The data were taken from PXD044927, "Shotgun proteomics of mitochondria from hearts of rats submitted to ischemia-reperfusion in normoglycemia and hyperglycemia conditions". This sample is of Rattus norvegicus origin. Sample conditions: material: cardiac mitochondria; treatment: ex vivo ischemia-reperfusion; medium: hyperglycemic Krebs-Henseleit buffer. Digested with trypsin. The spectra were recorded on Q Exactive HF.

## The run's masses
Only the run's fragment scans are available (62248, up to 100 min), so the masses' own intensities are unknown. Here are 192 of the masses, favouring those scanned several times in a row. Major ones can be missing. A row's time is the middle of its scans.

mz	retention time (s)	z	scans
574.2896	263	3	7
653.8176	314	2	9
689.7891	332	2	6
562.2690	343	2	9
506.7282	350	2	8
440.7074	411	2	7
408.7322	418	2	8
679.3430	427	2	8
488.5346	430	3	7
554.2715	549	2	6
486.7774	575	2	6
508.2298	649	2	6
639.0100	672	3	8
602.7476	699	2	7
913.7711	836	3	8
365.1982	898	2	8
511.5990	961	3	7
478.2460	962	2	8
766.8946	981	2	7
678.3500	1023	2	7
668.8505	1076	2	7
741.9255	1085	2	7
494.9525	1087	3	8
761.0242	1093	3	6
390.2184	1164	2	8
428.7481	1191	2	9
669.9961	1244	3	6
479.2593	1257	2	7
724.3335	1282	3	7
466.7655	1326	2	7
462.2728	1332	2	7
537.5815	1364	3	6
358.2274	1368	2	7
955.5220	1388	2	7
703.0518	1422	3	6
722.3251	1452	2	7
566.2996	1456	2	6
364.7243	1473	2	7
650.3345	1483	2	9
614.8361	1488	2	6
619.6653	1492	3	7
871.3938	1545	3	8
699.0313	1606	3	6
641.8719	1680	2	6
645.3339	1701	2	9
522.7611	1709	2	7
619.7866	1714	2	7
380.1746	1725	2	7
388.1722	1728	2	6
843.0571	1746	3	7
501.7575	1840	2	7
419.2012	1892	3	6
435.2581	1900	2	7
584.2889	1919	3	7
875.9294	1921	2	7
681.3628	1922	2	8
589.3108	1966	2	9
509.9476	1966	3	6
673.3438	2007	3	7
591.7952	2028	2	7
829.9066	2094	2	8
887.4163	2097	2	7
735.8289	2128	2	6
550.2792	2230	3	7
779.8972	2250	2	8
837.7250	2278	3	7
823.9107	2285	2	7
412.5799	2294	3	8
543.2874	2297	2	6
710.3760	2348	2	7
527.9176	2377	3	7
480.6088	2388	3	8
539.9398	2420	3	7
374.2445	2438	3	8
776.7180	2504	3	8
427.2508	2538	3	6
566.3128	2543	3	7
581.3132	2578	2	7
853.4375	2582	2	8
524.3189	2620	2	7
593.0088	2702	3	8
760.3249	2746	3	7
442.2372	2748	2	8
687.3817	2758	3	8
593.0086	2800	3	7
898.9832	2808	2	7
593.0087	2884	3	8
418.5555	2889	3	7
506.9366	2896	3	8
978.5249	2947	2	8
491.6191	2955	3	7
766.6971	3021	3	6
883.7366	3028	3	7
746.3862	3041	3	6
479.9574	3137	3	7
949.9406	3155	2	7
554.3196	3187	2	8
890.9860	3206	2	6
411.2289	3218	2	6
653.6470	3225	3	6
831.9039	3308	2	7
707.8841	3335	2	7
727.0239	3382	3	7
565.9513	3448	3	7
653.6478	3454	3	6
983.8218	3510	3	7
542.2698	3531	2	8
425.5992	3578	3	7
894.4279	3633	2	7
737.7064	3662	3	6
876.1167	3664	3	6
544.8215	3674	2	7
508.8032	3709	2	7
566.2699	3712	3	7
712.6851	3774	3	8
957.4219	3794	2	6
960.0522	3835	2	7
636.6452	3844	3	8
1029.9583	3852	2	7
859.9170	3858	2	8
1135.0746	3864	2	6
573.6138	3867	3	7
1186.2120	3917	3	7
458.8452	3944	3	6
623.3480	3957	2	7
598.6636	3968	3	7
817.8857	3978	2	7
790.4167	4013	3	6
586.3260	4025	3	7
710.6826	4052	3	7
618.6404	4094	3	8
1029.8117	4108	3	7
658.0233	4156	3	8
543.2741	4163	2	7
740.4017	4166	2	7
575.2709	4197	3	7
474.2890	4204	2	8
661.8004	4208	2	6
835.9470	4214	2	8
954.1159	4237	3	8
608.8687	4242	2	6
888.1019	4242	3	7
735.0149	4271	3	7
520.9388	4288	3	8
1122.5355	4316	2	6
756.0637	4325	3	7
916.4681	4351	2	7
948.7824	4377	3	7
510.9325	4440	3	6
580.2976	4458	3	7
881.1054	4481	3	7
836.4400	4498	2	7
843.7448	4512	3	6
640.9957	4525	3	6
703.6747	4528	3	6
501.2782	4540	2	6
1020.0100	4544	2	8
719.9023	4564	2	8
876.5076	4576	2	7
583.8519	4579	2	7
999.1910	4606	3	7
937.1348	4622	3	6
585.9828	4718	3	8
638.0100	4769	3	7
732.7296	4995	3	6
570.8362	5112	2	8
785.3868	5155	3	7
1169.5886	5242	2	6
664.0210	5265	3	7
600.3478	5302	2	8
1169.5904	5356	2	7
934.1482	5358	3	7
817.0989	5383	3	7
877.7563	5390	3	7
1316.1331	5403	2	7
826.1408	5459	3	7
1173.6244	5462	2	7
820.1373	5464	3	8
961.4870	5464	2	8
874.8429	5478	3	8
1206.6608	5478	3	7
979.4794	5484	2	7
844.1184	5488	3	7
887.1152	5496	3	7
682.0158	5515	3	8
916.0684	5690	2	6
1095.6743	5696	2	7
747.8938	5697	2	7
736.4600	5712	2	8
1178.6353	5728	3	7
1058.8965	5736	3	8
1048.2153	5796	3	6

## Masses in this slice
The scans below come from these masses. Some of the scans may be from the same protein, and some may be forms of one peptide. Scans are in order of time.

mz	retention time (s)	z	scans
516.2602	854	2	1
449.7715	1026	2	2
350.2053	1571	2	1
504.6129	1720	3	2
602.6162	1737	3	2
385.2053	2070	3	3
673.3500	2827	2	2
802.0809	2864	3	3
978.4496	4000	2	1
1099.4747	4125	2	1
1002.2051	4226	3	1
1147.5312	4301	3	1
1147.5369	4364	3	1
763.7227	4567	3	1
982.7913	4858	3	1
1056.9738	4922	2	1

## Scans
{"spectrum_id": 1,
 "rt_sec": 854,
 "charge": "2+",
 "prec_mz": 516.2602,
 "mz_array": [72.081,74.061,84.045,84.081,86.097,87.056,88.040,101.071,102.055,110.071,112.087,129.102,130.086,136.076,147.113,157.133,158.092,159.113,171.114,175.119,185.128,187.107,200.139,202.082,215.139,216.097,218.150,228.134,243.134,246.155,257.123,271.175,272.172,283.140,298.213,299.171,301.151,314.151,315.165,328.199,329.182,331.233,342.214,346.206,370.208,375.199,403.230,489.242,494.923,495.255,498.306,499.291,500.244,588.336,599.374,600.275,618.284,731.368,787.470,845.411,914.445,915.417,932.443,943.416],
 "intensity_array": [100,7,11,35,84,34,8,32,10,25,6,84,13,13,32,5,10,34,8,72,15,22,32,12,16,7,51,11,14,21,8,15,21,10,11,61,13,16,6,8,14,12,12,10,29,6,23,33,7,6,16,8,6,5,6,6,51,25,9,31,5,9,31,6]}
Proposed sequence: VSNLENEAR - 0.99
Interpreted peaks: 72.08 (imm V), 84.05 (imm E-18), 86.10 (imm L/I), 87.06 (imm N), 102.06 (imm E), 112.09 (imm R-17), 158.09 (y(1)-17), 159.11 (a(2)), 175.12 (y(1)), 187.11 (b(2)), 200.14 (NL-28 internal), 202.08 (SN internal), 215.14 (LE-28 internal), 228.13 (NL internal), 243.13 (LE internal), 246.16 (y(2)), 283.14 (b(3)-18), 301.15 (b(3)), 315.17 (SNL internal), 375.20 (y(3)), 489.24 (y(4)), 600.28 (y(5)-18), 618.28 (y(5)), 731.37 (y(6)), 845.41 (y(7)), 915.42 (y(8)-17), 932.44 (y(8))

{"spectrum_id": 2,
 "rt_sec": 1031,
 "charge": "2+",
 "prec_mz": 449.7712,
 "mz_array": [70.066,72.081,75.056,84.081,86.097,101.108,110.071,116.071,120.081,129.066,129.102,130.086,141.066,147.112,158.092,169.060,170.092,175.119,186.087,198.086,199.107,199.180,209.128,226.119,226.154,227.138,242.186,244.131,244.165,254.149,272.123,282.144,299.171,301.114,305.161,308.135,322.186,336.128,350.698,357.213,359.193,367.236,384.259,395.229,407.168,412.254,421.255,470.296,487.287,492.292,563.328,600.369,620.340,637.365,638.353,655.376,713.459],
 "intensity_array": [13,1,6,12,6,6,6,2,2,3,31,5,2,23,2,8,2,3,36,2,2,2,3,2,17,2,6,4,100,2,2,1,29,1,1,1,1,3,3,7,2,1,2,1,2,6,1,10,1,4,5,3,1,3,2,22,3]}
Proposed sequence: GQDKILPK - 0.98
Interpreted peaks: 70.07 (imm P), 84.08 (imm K-17), 86.10 (imm L/I), 101.11 (imm K), 129.10 (y(1)-18), 130.09 (y(1)-17), 147.11 (y(1)), 158.09 (a(2)), 169.06 (b(2)-17), 186.09 (b(2)), 226.15 (y(2)-18), 227.14 (y(2)-17), 242.19 (KI internal), 244.17 (y(2)), 301.11 (b(3)), 357.21 (DKI internal), 412.25 (y(7)-18^2), 470.30 (DKIL internal), 637.37 (b(6)-18), 638.35 (b(6)-17), 655.38 (b(6)), 713.46 (y(6))

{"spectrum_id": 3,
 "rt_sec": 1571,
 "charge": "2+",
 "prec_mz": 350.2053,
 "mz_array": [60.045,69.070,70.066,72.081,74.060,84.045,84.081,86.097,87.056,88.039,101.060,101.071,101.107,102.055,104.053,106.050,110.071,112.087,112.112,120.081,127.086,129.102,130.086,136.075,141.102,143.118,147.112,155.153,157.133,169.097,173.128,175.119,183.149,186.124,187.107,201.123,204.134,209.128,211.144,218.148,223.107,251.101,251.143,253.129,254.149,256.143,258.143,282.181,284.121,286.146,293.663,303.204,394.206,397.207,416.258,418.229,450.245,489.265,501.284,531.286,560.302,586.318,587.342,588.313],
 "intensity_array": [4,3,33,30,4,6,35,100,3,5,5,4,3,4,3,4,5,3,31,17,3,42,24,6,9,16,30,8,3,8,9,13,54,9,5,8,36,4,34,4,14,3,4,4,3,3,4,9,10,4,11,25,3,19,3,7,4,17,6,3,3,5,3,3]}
Proposed sequence: LPASSPK - 0.25; else other - 0.75
Interpreted peaks: 60.05 (imm S), 70.07 (imm P), 84.08 (imm K-17), 86.10 (imm L/I), 101.11 (imm K), 129.10 (y(1)-18), 130.09 (y(1)-17), 141.10 (PA-28 internal), 147.11 (y(1)), 169.10 (PA internal), 183.15 (a(2)), 211.14 (b(2)), 282.18 (b(3)), 293.66 (y(6)^2), 418.23 (y(4)), 489.27 (y(5)), 586.32 (y(6))

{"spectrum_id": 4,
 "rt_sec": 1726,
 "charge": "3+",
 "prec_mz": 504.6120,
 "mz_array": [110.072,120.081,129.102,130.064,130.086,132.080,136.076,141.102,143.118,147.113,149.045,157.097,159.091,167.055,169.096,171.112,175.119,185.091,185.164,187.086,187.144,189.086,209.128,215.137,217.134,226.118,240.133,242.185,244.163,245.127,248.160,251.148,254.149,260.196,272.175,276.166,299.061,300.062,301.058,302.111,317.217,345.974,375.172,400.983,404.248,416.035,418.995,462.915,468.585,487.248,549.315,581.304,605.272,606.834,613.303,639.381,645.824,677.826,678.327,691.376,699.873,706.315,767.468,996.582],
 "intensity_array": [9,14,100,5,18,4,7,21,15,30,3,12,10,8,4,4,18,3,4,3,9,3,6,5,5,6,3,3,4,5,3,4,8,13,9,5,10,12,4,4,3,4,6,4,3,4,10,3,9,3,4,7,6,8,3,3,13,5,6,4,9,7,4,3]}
Proposed sequence: IWDTTQKEHILK - 0.99
Interpreted peaks: 110.07 (imm H), 129.10 (y(1)-18), 130.09 (y(1)-17), 147.11 (y(1)), 159.09 (imm W), 187.14 (y(3)^2), 242.19 (y(2)-18), 260.20 (y(2)), 272.18 (a(2)), 487.25 (TQKE internal), 549.32 (y(9)^2), 606.83 (y(10)^2), 639.38 (y(5)), 699.87 (y(11)^2), 767.47 (y(6)), 996.58 (y(8))

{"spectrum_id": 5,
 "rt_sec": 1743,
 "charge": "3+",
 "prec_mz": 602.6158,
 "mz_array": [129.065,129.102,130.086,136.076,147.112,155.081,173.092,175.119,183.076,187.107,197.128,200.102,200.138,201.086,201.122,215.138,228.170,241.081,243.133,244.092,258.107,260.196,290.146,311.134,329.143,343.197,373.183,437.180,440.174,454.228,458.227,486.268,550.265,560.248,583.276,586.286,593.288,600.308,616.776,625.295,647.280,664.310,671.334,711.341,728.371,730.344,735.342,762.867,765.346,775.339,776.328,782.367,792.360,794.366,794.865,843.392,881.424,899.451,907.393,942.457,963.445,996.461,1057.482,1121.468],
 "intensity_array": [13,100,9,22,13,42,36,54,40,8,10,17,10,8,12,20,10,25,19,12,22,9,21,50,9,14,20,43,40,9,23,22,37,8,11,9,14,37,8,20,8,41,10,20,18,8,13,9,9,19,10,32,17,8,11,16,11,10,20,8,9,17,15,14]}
Proposed sequence: EAQEVKDVDQNLM[Oxidation]DR - 0.99
Interpreted peaks: 173.09 (a(2)), 175.12 (y(1)), 183.08 (b(2)-18), 200.10 (AQ internal), 201.09 (b(2)), 228.17 (VK internal), 244.09 (DQ internal), 258.11 (QE internal), 290.15 (y(2)), 311.13 (b(3)-18), 329.14 (b(3)), 343.20 (VKD internal), 373.18 (y(3)-64), 437.18 (y(3)), 440.17 (b(4)-18), 458.23 (KDVD internal), 486.27 (y(4)-64), 550.27 (y(4)), 600.31 (y(5)-64), 616.78 (y(10)-17^2), 625.30 (y(10)^2), 647.28 (y(5)-17), 664.31 (y(5)), 728.37 (y(6)-64), 730.34 (y(12)-18^2), 775.34 (y(6)-17), 782.37 (b(7)-18), 792.36 (y(6)), 794.37 (y(13)-18^2), 794.87 (y(13)-17^2), 843.39 (y(7)-64), 899.45 (b(8)), 907.39 (y(7)), 942.46 (y(8)-64), 996.46 (b(9)-18)

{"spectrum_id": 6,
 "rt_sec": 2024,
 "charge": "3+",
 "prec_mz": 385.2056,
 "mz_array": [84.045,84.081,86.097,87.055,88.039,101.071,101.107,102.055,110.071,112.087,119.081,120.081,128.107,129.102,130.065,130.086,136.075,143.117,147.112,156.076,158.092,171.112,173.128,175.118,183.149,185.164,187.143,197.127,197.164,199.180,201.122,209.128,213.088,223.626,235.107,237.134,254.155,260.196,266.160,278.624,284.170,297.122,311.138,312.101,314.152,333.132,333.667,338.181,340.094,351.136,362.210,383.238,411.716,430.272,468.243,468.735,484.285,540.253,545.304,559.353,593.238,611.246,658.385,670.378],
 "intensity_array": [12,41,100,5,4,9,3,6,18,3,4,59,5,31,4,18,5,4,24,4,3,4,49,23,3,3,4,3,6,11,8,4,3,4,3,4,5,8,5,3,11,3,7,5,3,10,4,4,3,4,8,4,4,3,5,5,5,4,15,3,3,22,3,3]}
Proposed sequence: SIQC[Nethylmaleimide]LTVHK - 0.98
Interpreted peaks: 84.05 (imm Q-17), 84.08 (imm K-17), 86.10 (imm L/I), 101.07 (imm Q), 101.11 (imm K), 110.07 (imm H), 129.10 (y(1)-18), 130.09 (y(1)-17), 147.11 (y(1)), 173.13 (a(2)), 201.12 (b(2)), 266.16 (y(2)-18), 284.17 (y(2)), 338.18 (TVH internal), 383.24 (y(3)), 468.24 (y(7)-18^2), 468.74 (y(7)-17^2), 484.29 (y(4))

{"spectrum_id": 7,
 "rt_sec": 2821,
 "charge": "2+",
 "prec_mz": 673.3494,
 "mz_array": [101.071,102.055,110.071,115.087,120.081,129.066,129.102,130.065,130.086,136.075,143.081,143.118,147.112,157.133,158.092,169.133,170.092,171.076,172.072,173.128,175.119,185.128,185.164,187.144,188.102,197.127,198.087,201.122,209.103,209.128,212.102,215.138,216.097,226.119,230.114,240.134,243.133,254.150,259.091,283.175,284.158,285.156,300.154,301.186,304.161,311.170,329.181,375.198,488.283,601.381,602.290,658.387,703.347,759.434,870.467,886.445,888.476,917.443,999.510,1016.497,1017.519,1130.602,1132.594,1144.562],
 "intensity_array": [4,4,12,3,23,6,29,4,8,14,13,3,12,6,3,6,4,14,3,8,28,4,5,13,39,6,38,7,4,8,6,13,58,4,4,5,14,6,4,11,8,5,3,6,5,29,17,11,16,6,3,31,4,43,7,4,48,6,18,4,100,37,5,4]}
Proposed sequence: NTIEETGILAER - 0.99
Interpreted peaks: 102.06 (imm E), 157.13 (LA-28 internal), 158.09 (y(1)-17), 175.12 (y(1)), 185.13 (LA internal), 187.14 (TI-28 internal), 188.10 (a(2)), 197.13 (TI-18 internal), 198.09 (b(2)-18), 215.14 (TI internal), 216.10 (b(2)), 243.13 (IE internal), 259.09 (EE internal), 301.19 (a(3)), 304.16 (y(2)), 311.17 (b(3)-18), 329.18 (b(3)), 375.20 (y(3)), 488.28 (y(4)), 658.39 (y(6)), 759.43 (y(7)), 870.47 (y(8)-18), 888.48 (y(8)), 999.51 (y(9)-18), 1017.52 (y(9)), 1130.60 (y(10))

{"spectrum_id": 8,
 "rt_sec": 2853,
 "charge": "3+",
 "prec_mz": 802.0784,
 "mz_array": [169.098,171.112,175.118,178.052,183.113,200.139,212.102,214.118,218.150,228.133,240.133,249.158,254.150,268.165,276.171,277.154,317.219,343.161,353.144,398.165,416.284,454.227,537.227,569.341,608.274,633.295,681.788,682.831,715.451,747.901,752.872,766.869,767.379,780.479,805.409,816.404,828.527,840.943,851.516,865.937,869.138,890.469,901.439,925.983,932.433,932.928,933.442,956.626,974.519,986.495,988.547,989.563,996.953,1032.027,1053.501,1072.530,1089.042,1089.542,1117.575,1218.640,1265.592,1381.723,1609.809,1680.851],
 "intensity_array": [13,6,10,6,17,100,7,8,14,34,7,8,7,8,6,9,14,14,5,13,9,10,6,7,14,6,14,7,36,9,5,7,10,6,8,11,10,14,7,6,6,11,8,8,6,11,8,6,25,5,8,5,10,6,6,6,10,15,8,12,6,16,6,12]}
Proposed sequence: NIDNPAVADIYTEHAHQVVVAK - 0.99
Interpreted peaks: 169.10 (PA internal), 171.11 (AV internal), 200.14 (a(2)), 212.10 (NP internal), 218.15 (y(2)), 228.13 (b(2)), 249.16 (IY-28 internal), 268.17 (PAV internal), 277.15 (IY internal), 317.22 (y(3)), 343.16 (b(3)), 398.17 (DNPA internal), 416.28 (y(4)), 454.23 (PAVAD internal), 537.23 (b(5)-17), 608.27 (b(6)-17), 747.90 (y(13)^2), 780.48 (y(7)), 805.41 (y(14)^2), 840.94 (y(15)^2), 851.52 (y(8)), 890.47 (y(16)^2), 925.98 (y(17)^2), 974.52 (y(18)^2), 1089.04 (y(20)^2), 1089.54 (y(20)^2+i), 1218.64 (y(11)), 1381.72 (y(12)), 1609.81 (y(14)), 1680.85 (y(15))

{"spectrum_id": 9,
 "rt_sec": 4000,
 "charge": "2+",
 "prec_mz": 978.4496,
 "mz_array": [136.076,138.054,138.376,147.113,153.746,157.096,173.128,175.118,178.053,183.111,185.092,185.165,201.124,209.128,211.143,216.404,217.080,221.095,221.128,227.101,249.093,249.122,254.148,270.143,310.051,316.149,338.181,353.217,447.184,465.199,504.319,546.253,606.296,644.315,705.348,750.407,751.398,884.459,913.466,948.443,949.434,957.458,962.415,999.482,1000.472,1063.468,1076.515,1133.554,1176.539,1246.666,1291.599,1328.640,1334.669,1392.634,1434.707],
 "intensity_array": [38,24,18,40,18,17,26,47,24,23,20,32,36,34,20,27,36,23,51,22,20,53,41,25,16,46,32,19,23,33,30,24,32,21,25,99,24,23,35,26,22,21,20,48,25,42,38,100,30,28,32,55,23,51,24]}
Proposed sequence: TFSEVTDLDNEVNGM[Oxidation]LR - 0.90
Interpreted peaks: 175.12 (y(1)), 221.13 (a(2)), 249.12 (b(2)), 316.15 (SEV internal), 447.18 (b(4)-18), 465.20 (b(4)), 546.25 (b(5)-18), 606.30 (y(5)), 948.44 (y(8)), 999.48 (y(9)-64), 1063.47 (y(9)), 1176.54 (y(10)), 1291.60 (y(11)), 1328.64 (y(12)-64), 1392.63 (y(12))
Another precursor seems to contribute: LSSFSTSLGYYPPIMHR, 2+, precursor 978.49. Ions: 201.12 (b(2)), 750.41 (y(6)), 913.47 (y(7)), 1133.55 (y(9)), 1434.71 (y(12))

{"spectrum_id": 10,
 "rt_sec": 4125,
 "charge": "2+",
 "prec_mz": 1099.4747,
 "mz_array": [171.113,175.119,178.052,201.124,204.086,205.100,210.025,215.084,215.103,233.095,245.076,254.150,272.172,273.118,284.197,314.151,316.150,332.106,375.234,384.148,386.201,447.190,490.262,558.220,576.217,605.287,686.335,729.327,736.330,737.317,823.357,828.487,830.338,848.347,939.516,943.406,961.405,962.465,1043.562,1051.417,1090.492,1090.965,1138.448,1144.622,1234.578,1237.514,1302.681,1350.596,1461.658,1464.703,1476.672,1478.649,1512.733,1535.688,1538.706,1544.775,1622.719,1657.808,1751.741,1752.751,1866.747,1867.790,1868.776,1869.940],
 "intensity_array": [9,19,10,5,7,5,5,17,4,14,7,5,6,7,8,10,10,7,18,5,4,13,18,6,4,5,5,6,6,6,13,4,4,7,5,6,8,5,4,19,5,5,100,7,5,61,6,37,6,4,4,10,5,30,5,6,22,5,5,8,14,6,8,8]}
Proposed sequence: MTVDESGQLVSC[Nethylmaleimide]SMDDTVR - 0.99
Interpreted peaks: 175.12 (y(1)), 201.12 (TV internal), 205.10 (a(2)), 215.08 (b(2)-18), 215.10 (VD internal), 233.10 (b(2)), 245.08 (DE internal), 273.12 (SGQ internal), 314.15 (b(3)-18), 316.15 (TVD internal), 332.11 (DES internal), 375.23 (y(3)), 386.20 (SGQL internal), 447.19 (b(4)), 490.26 (y(4)), 558.22 (b(5)-18), 605.29 (y(5)), 736.33 (y(6)), 823.36 (y(7)), 830.34 (b(8)-18), 848.35 (b(8)), 1051.42 (y(8)), 1090.97 (precursor-17^2), 1138.45 (y(9)), 1237.51 (y(10)), 1350.60 (y(11)), 1478.65 (y(12)), 1535.69 (y(13)), 1622.72 (y(14)), 1751.74 (y(15)), 1752.75 (y(15)+i)

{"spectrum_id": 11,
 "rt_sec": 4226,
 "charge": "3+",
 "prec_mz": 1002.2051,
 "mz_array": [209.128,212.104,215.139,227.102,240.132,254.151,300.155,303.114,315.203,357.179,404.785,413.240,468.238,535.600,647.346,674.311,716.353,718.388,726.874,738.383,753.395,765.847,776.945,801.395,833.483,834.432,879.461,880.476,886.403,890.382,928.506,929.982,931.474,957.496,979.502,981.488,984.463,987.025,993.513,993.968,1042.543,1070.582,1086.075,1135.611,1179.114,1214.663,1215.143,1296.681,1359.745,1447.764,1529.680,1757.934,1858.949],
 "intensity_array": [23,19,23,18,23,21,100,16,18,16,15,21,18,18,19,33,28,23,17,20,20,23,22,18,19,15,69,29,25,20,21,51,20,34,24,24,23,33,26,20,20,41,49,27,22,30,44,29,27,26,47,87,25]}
Proposed sequence: AVEIYASVAQLTPVDSEALESEANKIKK via the M+1 peak - 0.90
Interpreted peaks: 300.16 (b(3)), 413.24 (b(4)), 647.35 (b(6)), 716.35 (b(7)-18), 879.46 (y(16)^2), 929.98 (y(17)^2), 1086.08 (y(20)^2), 1135.61 (y(21)^2), 1179.11 (y(22)^2), 1214.66 (y(23)^2), 1359.75 (y(12)), 1757.93 (y(16)), 1858.95 (y(17))

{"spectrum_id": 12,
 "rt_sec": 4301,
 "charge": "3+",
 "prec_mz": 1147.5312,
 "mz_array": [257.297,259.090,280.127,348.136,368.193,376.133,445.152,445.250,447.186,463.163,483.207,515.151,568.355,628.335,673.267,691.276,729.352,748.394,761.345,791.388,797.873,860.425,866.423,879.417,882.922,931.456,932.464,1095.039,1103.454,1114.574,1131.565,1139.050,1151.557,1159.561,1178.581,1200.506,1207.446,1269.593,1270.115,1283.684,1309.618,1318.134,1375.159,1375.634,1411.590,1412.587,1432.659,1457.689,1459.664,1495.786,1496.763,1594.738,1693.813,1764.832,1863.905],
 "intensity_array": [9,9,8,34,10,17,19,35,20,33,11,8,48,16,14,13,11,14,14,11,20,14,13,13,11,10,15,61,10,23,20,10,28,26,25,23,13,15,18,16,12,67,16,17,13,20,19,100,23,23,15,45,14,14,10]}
Proposed sequence: C[Nethylmaleimide]FSIDNPGYEPEVVAVHPGGDTVAVGGSDGNVR via the M+1 peak - 0.95; else C[Nethylmaleimide]FSIDN[Deamidated]PGYEPEVVAVHPGGDTVAVGGSDGNVR - 0.05
Interpreted peaks (best match): 348.14 (a(2)), 376.13 (b(2)), 445.15 (b(3)-18), 445.25 (y(4)), 447.19 (PGYE internal), 463.16 (b(3)), 673.27 (b(5)-18), 691.28 (b(5)), 729.35 (y(16)^2), 761.35 (y(8)), 797.87 (y(17)^2), 860.43 (y(9)), 882.92 (y(19)^2), 931.46 (y(10)), 932.46 (y(20)^2), 1095.04 (y(23)^2), 1131.57 (y(12)), 1159.56 (y(24)^2), 1269.59 (y(26)^2), 1309.62 (y(27)-17^2), 1318.13 (y(27)^2), 1375.16 (y(28)^2), 1432.66 (y(29)^2), 1457.69 (y(16)), 1594.74 (y(17)), 1693.81 (y(18)), 1764.83 (y(19)), 1863.91 (y(20))

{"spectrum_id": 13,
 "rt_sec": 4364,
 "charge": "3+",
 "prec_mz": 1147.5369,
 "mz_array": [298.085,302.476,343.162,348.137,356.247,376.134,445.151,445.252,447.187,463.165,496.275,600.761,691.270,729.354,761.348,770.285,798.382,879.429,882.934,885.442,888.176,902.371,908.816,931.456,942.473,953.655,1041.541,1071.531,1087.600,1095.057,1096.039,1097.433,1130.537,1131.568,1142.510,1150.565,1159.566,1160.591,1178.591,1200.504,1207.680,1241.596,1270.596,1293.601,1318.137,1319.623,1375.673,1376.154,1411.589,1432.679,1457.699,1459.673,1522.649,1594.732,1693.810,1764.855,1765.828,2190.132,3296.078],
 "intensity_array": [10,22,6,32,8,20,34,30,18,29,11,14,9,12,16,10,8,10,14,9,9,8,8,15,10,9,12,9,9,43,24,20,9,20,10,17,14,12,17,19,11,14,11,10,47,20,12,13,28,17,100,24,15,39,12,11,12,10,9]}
Proposed sequence: C[Nethylmaleimide]FSIDNPGYEPEVVAVHPGGDTVAVGGSDGNVR via the M+1 peak - 0.99
Interpreted peaks: 343.16 (IDN internal), 348.14 (a(2)), 376.13 (b(2)), 445.15 (b(3)-18), 445.25 (y(4)), 447.19 (PGYE internal), 463.17 (b(3)), 496.28 (PEVVA internal), 691.27 (b(5)), 729.35 (y(16)^2), 761.35 (y(8)), 882.93 (y(19)^2), 902.37 (b(7)), 931.46 (y(10)), 1095.06 (y(23)^2), 1131.57 (y(12)), 1150.57 (y(24)-18^2), 1159.57 (y(24)^2), 1318.14 (y(27)^2), 1432.68 (y(29)^2), 1457.70 (y(16)), 1594.73 (y(17)), 1693.81 (y(18)), 1764.86 (y(19))

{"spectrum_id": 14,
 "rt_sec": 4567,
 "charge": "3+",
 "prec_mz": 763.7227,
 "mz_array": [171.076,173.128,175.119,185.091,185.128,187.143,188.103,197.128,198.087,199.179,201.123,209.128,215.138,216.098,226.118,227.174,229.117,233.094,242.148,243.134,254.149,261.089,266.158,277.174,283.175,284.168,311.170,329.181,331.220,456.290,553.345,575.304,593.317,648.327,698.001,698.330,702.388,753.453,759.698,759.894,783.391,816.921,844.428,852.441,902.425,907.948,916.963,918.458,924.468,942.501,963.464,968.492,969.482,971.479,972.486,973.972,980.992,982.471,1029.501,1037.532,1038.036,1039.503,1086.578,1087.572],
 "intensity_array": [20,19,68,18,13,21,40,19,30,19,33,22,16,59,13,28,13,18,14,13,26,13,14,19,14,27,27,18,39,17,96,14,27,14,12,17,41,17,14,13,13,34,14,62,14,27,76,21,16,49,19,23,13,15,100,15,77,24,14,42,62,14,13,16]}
Proposed sequence: NTLQEANDILNNLKDFDRR - 0.99
Interpreted peaks: 175.12 (y(1)), 187.14 (TL-28 internal), 188.10 (a(2)), 197.13 (TL-18 internal), 198.09 (b(2)-18), 199.18 (IL-28 internal), 201.12 (DI-28 internal), 215.14 (TL internal), 216.10 (b(2)), 227.17 (IL internal), 229.12 (DI internal), 242.15 (LQ internal), 311.17 (b(3)-18), 329.18 (b(3)), 331.22 (y(2)), 575.30 (y(4)-18), 593.32 (y(4)), 702.39 (y(11)^2), 759.89 (y(12)^2), 816.92 (y(13)^2), 852.44 (y(14)^2), 907.95 (y(15)-18^2), 916.96 (y(15)^2), 972.49 (y(16)-17^2), 980.99 (y(16)^2), 1037.53 (y(17)^2), 1038.04 (y(17)^2+i)

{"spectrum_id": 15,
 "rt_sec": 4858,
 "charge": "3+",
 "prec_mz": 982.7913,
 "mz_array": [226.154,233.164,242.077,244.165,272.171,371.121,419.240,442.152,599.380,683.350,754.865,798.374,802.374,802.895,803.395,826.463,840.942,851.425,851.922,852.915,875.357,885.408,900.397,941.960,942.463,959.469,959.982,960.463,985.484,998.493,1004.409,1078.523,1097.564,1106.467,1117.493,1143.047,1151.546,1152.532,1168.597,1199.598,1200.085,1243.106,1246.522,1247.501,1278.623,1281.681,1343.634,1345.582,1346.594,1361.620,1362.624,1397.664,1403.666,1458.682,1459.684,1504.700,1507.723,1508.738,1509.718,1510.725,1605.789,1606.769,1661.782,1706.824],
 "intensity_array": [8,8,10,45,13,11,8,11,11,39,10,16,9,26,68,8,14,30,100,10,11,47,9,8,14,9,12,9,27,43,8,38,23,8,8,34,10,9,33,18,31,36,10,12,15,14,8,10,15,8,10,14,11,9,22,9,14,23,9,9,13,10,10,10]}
Proposed sequence: DGSEASLEWSSDRQDIAVISDTYFPR via the M+2 peak - 0.99
Interpreted peaks: 242.08 (b(3)-18), 272.17 (y(2)), 371.12 (b(4)-18), 419.24 (y(3)), 442.15 (b(5)-18), 683.35 (y(5)), 798.37 (y(6)), 840.94 (y(14)^2), 885.41 (y(7)), 941.96 (y(16)^2), 942.46 (y(16)^2+i), 985.48 (y(17)^2), 998.49 (y(8)), 1078.52 (y(18)^2), 1097.56 (y(9)), 1143.05 (y(19)^2), 1168.60 (y(10)), 1199.60 (y(20)^2), 1243.11 (y(21)^2), 1278.62 (y(22)^2), 1281.68 (y(11)), 1507.72 (y(13)-17), 1508.74 (y(13)-17+i)

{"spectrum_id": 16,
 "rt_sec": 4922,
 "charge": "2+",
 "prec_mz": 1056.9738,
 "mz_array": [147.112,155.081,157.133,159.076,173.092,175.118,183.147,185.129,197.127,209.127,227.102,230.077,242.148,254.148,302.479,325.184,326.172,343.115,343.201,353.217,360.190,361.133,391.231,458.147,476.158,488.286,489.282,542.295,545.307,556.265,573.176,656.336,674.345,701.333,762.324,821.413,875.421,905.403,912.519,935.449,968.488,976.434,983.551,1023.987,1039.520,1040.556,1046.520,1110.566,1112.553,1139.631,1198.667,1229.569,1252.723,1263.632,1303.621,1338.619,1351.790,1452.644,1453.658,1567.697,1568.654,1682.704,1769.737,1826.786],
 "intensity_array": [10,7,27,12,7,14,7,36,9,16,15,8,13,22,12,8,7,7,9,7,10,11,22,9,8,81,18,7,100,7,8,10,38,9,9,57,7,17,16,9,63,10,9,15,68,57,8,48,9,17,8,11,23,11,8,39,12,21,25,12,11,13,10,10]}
Proposed sequence: LATGSDDNC[Nethylmaleimide]AAFFEGPPFK via the M+1 peak - 0.99
Interpreted peaks: 147.11 (y(1)), 155.08 (GP internal), 157.13 (a(2)), 159.08 (TG internal), 173.09 (AT internal), 185.13 (b(2)), 230.08 (DN internal), 325.18 (b(4)-18), 343.20 (b(4)), 361.13 (TGSD internal), 391.23 (y(3)), 488.29 (y(4)), 545.31 (y(5)), 656.34 (y(6)-18), 674.35 (y(6)), 821.41 (y(7)), 968.49 (y(8)), 1039.52 (y(9)), 1110.57 (y(10)), 1338.62 (y(11)), 1452.64 (y(12)), 1453.66 (y(12)+i), 1567.70 (y(13)), 1682.70 (y(14)), 1769.74 (y(15)), 1826.79 (y(16))

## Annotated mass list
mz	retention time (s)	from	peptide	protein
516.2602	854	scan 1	VSNLENEAR	Lamc1
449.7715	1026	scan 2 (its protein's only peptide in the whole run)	GQDKILPK	Terb1 (rests on one peptide)
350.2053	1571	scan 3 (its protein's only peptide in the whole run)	LPASSPK (only a guess)	Irs2, if the peptide is right (rests on one peptide)
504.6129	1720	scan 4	IWDTTQKEHILK	Wdr1
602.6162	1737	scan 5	EAQEVKDVDQNLM[Oxidation]DR	Lamc1
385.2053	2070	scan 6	SIQC[Nethylmaleimide]LTVHK	Wdr1
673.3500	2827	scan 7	NTIEETGILAER	Lamc1
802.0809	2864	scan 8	NIDNPAVADIYTEHAHQVVVAK	Wdr1
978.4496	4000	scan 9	TFSEVTDLDNEVNGM[Oxidation]LR	Lamc1
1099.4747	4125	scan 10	MTVDESGQLVSC[Nethylmaleimide]SMDDTVR	Wdr1
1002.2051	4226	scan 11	AVEIYASVAQLTPVDSEALESEANKIKK via the M+1 peak	Lamc1
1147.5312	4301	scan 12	C[Nethylmaleimide]FSIDNPGYEPEVVAVHPGGDTVAVGGSDGNVR via the M+1 peak	Wdr1
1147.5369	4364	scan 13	C[Nethylmaleimide]FSIDNPGYEPEVVAVHPGGDTVAVGGSDGNVR via the M+1 peak	Wdr1
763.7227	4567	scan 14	NTLQEANDILNNLKDFDRR	Lamc1
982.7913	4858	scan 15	DGSEASLEWSSDRQDIAVISDTYFPR via the M+2 peak	Lamc1
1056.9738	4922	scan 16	LATGSDDNC[Nethylmaleimide]AAFFEGPPFK via the M+1 peak	Wdr1

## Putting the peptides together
- Scans 1, 5, 7, 9, 11, 14 and 15: 7 peptides of Laminin subunit gamma-1 (Lamc1, F1MAA7). These scans cover residues 530-555, 1086-1100, 1120-1131, 1262-1289, 1356-1374, 1448-1464 and 1556-1564 of its 1607 residues.
- Scans 4, 6, 8, 10, 12, 13 and 16: 6 peptides of WD repeat-containing protein 1 (Wdr1, Q5RKI0). These scans cover residues 44-65, 84-95, 162-180, 322-330, 371-389 and 438-470 of its 606 residues.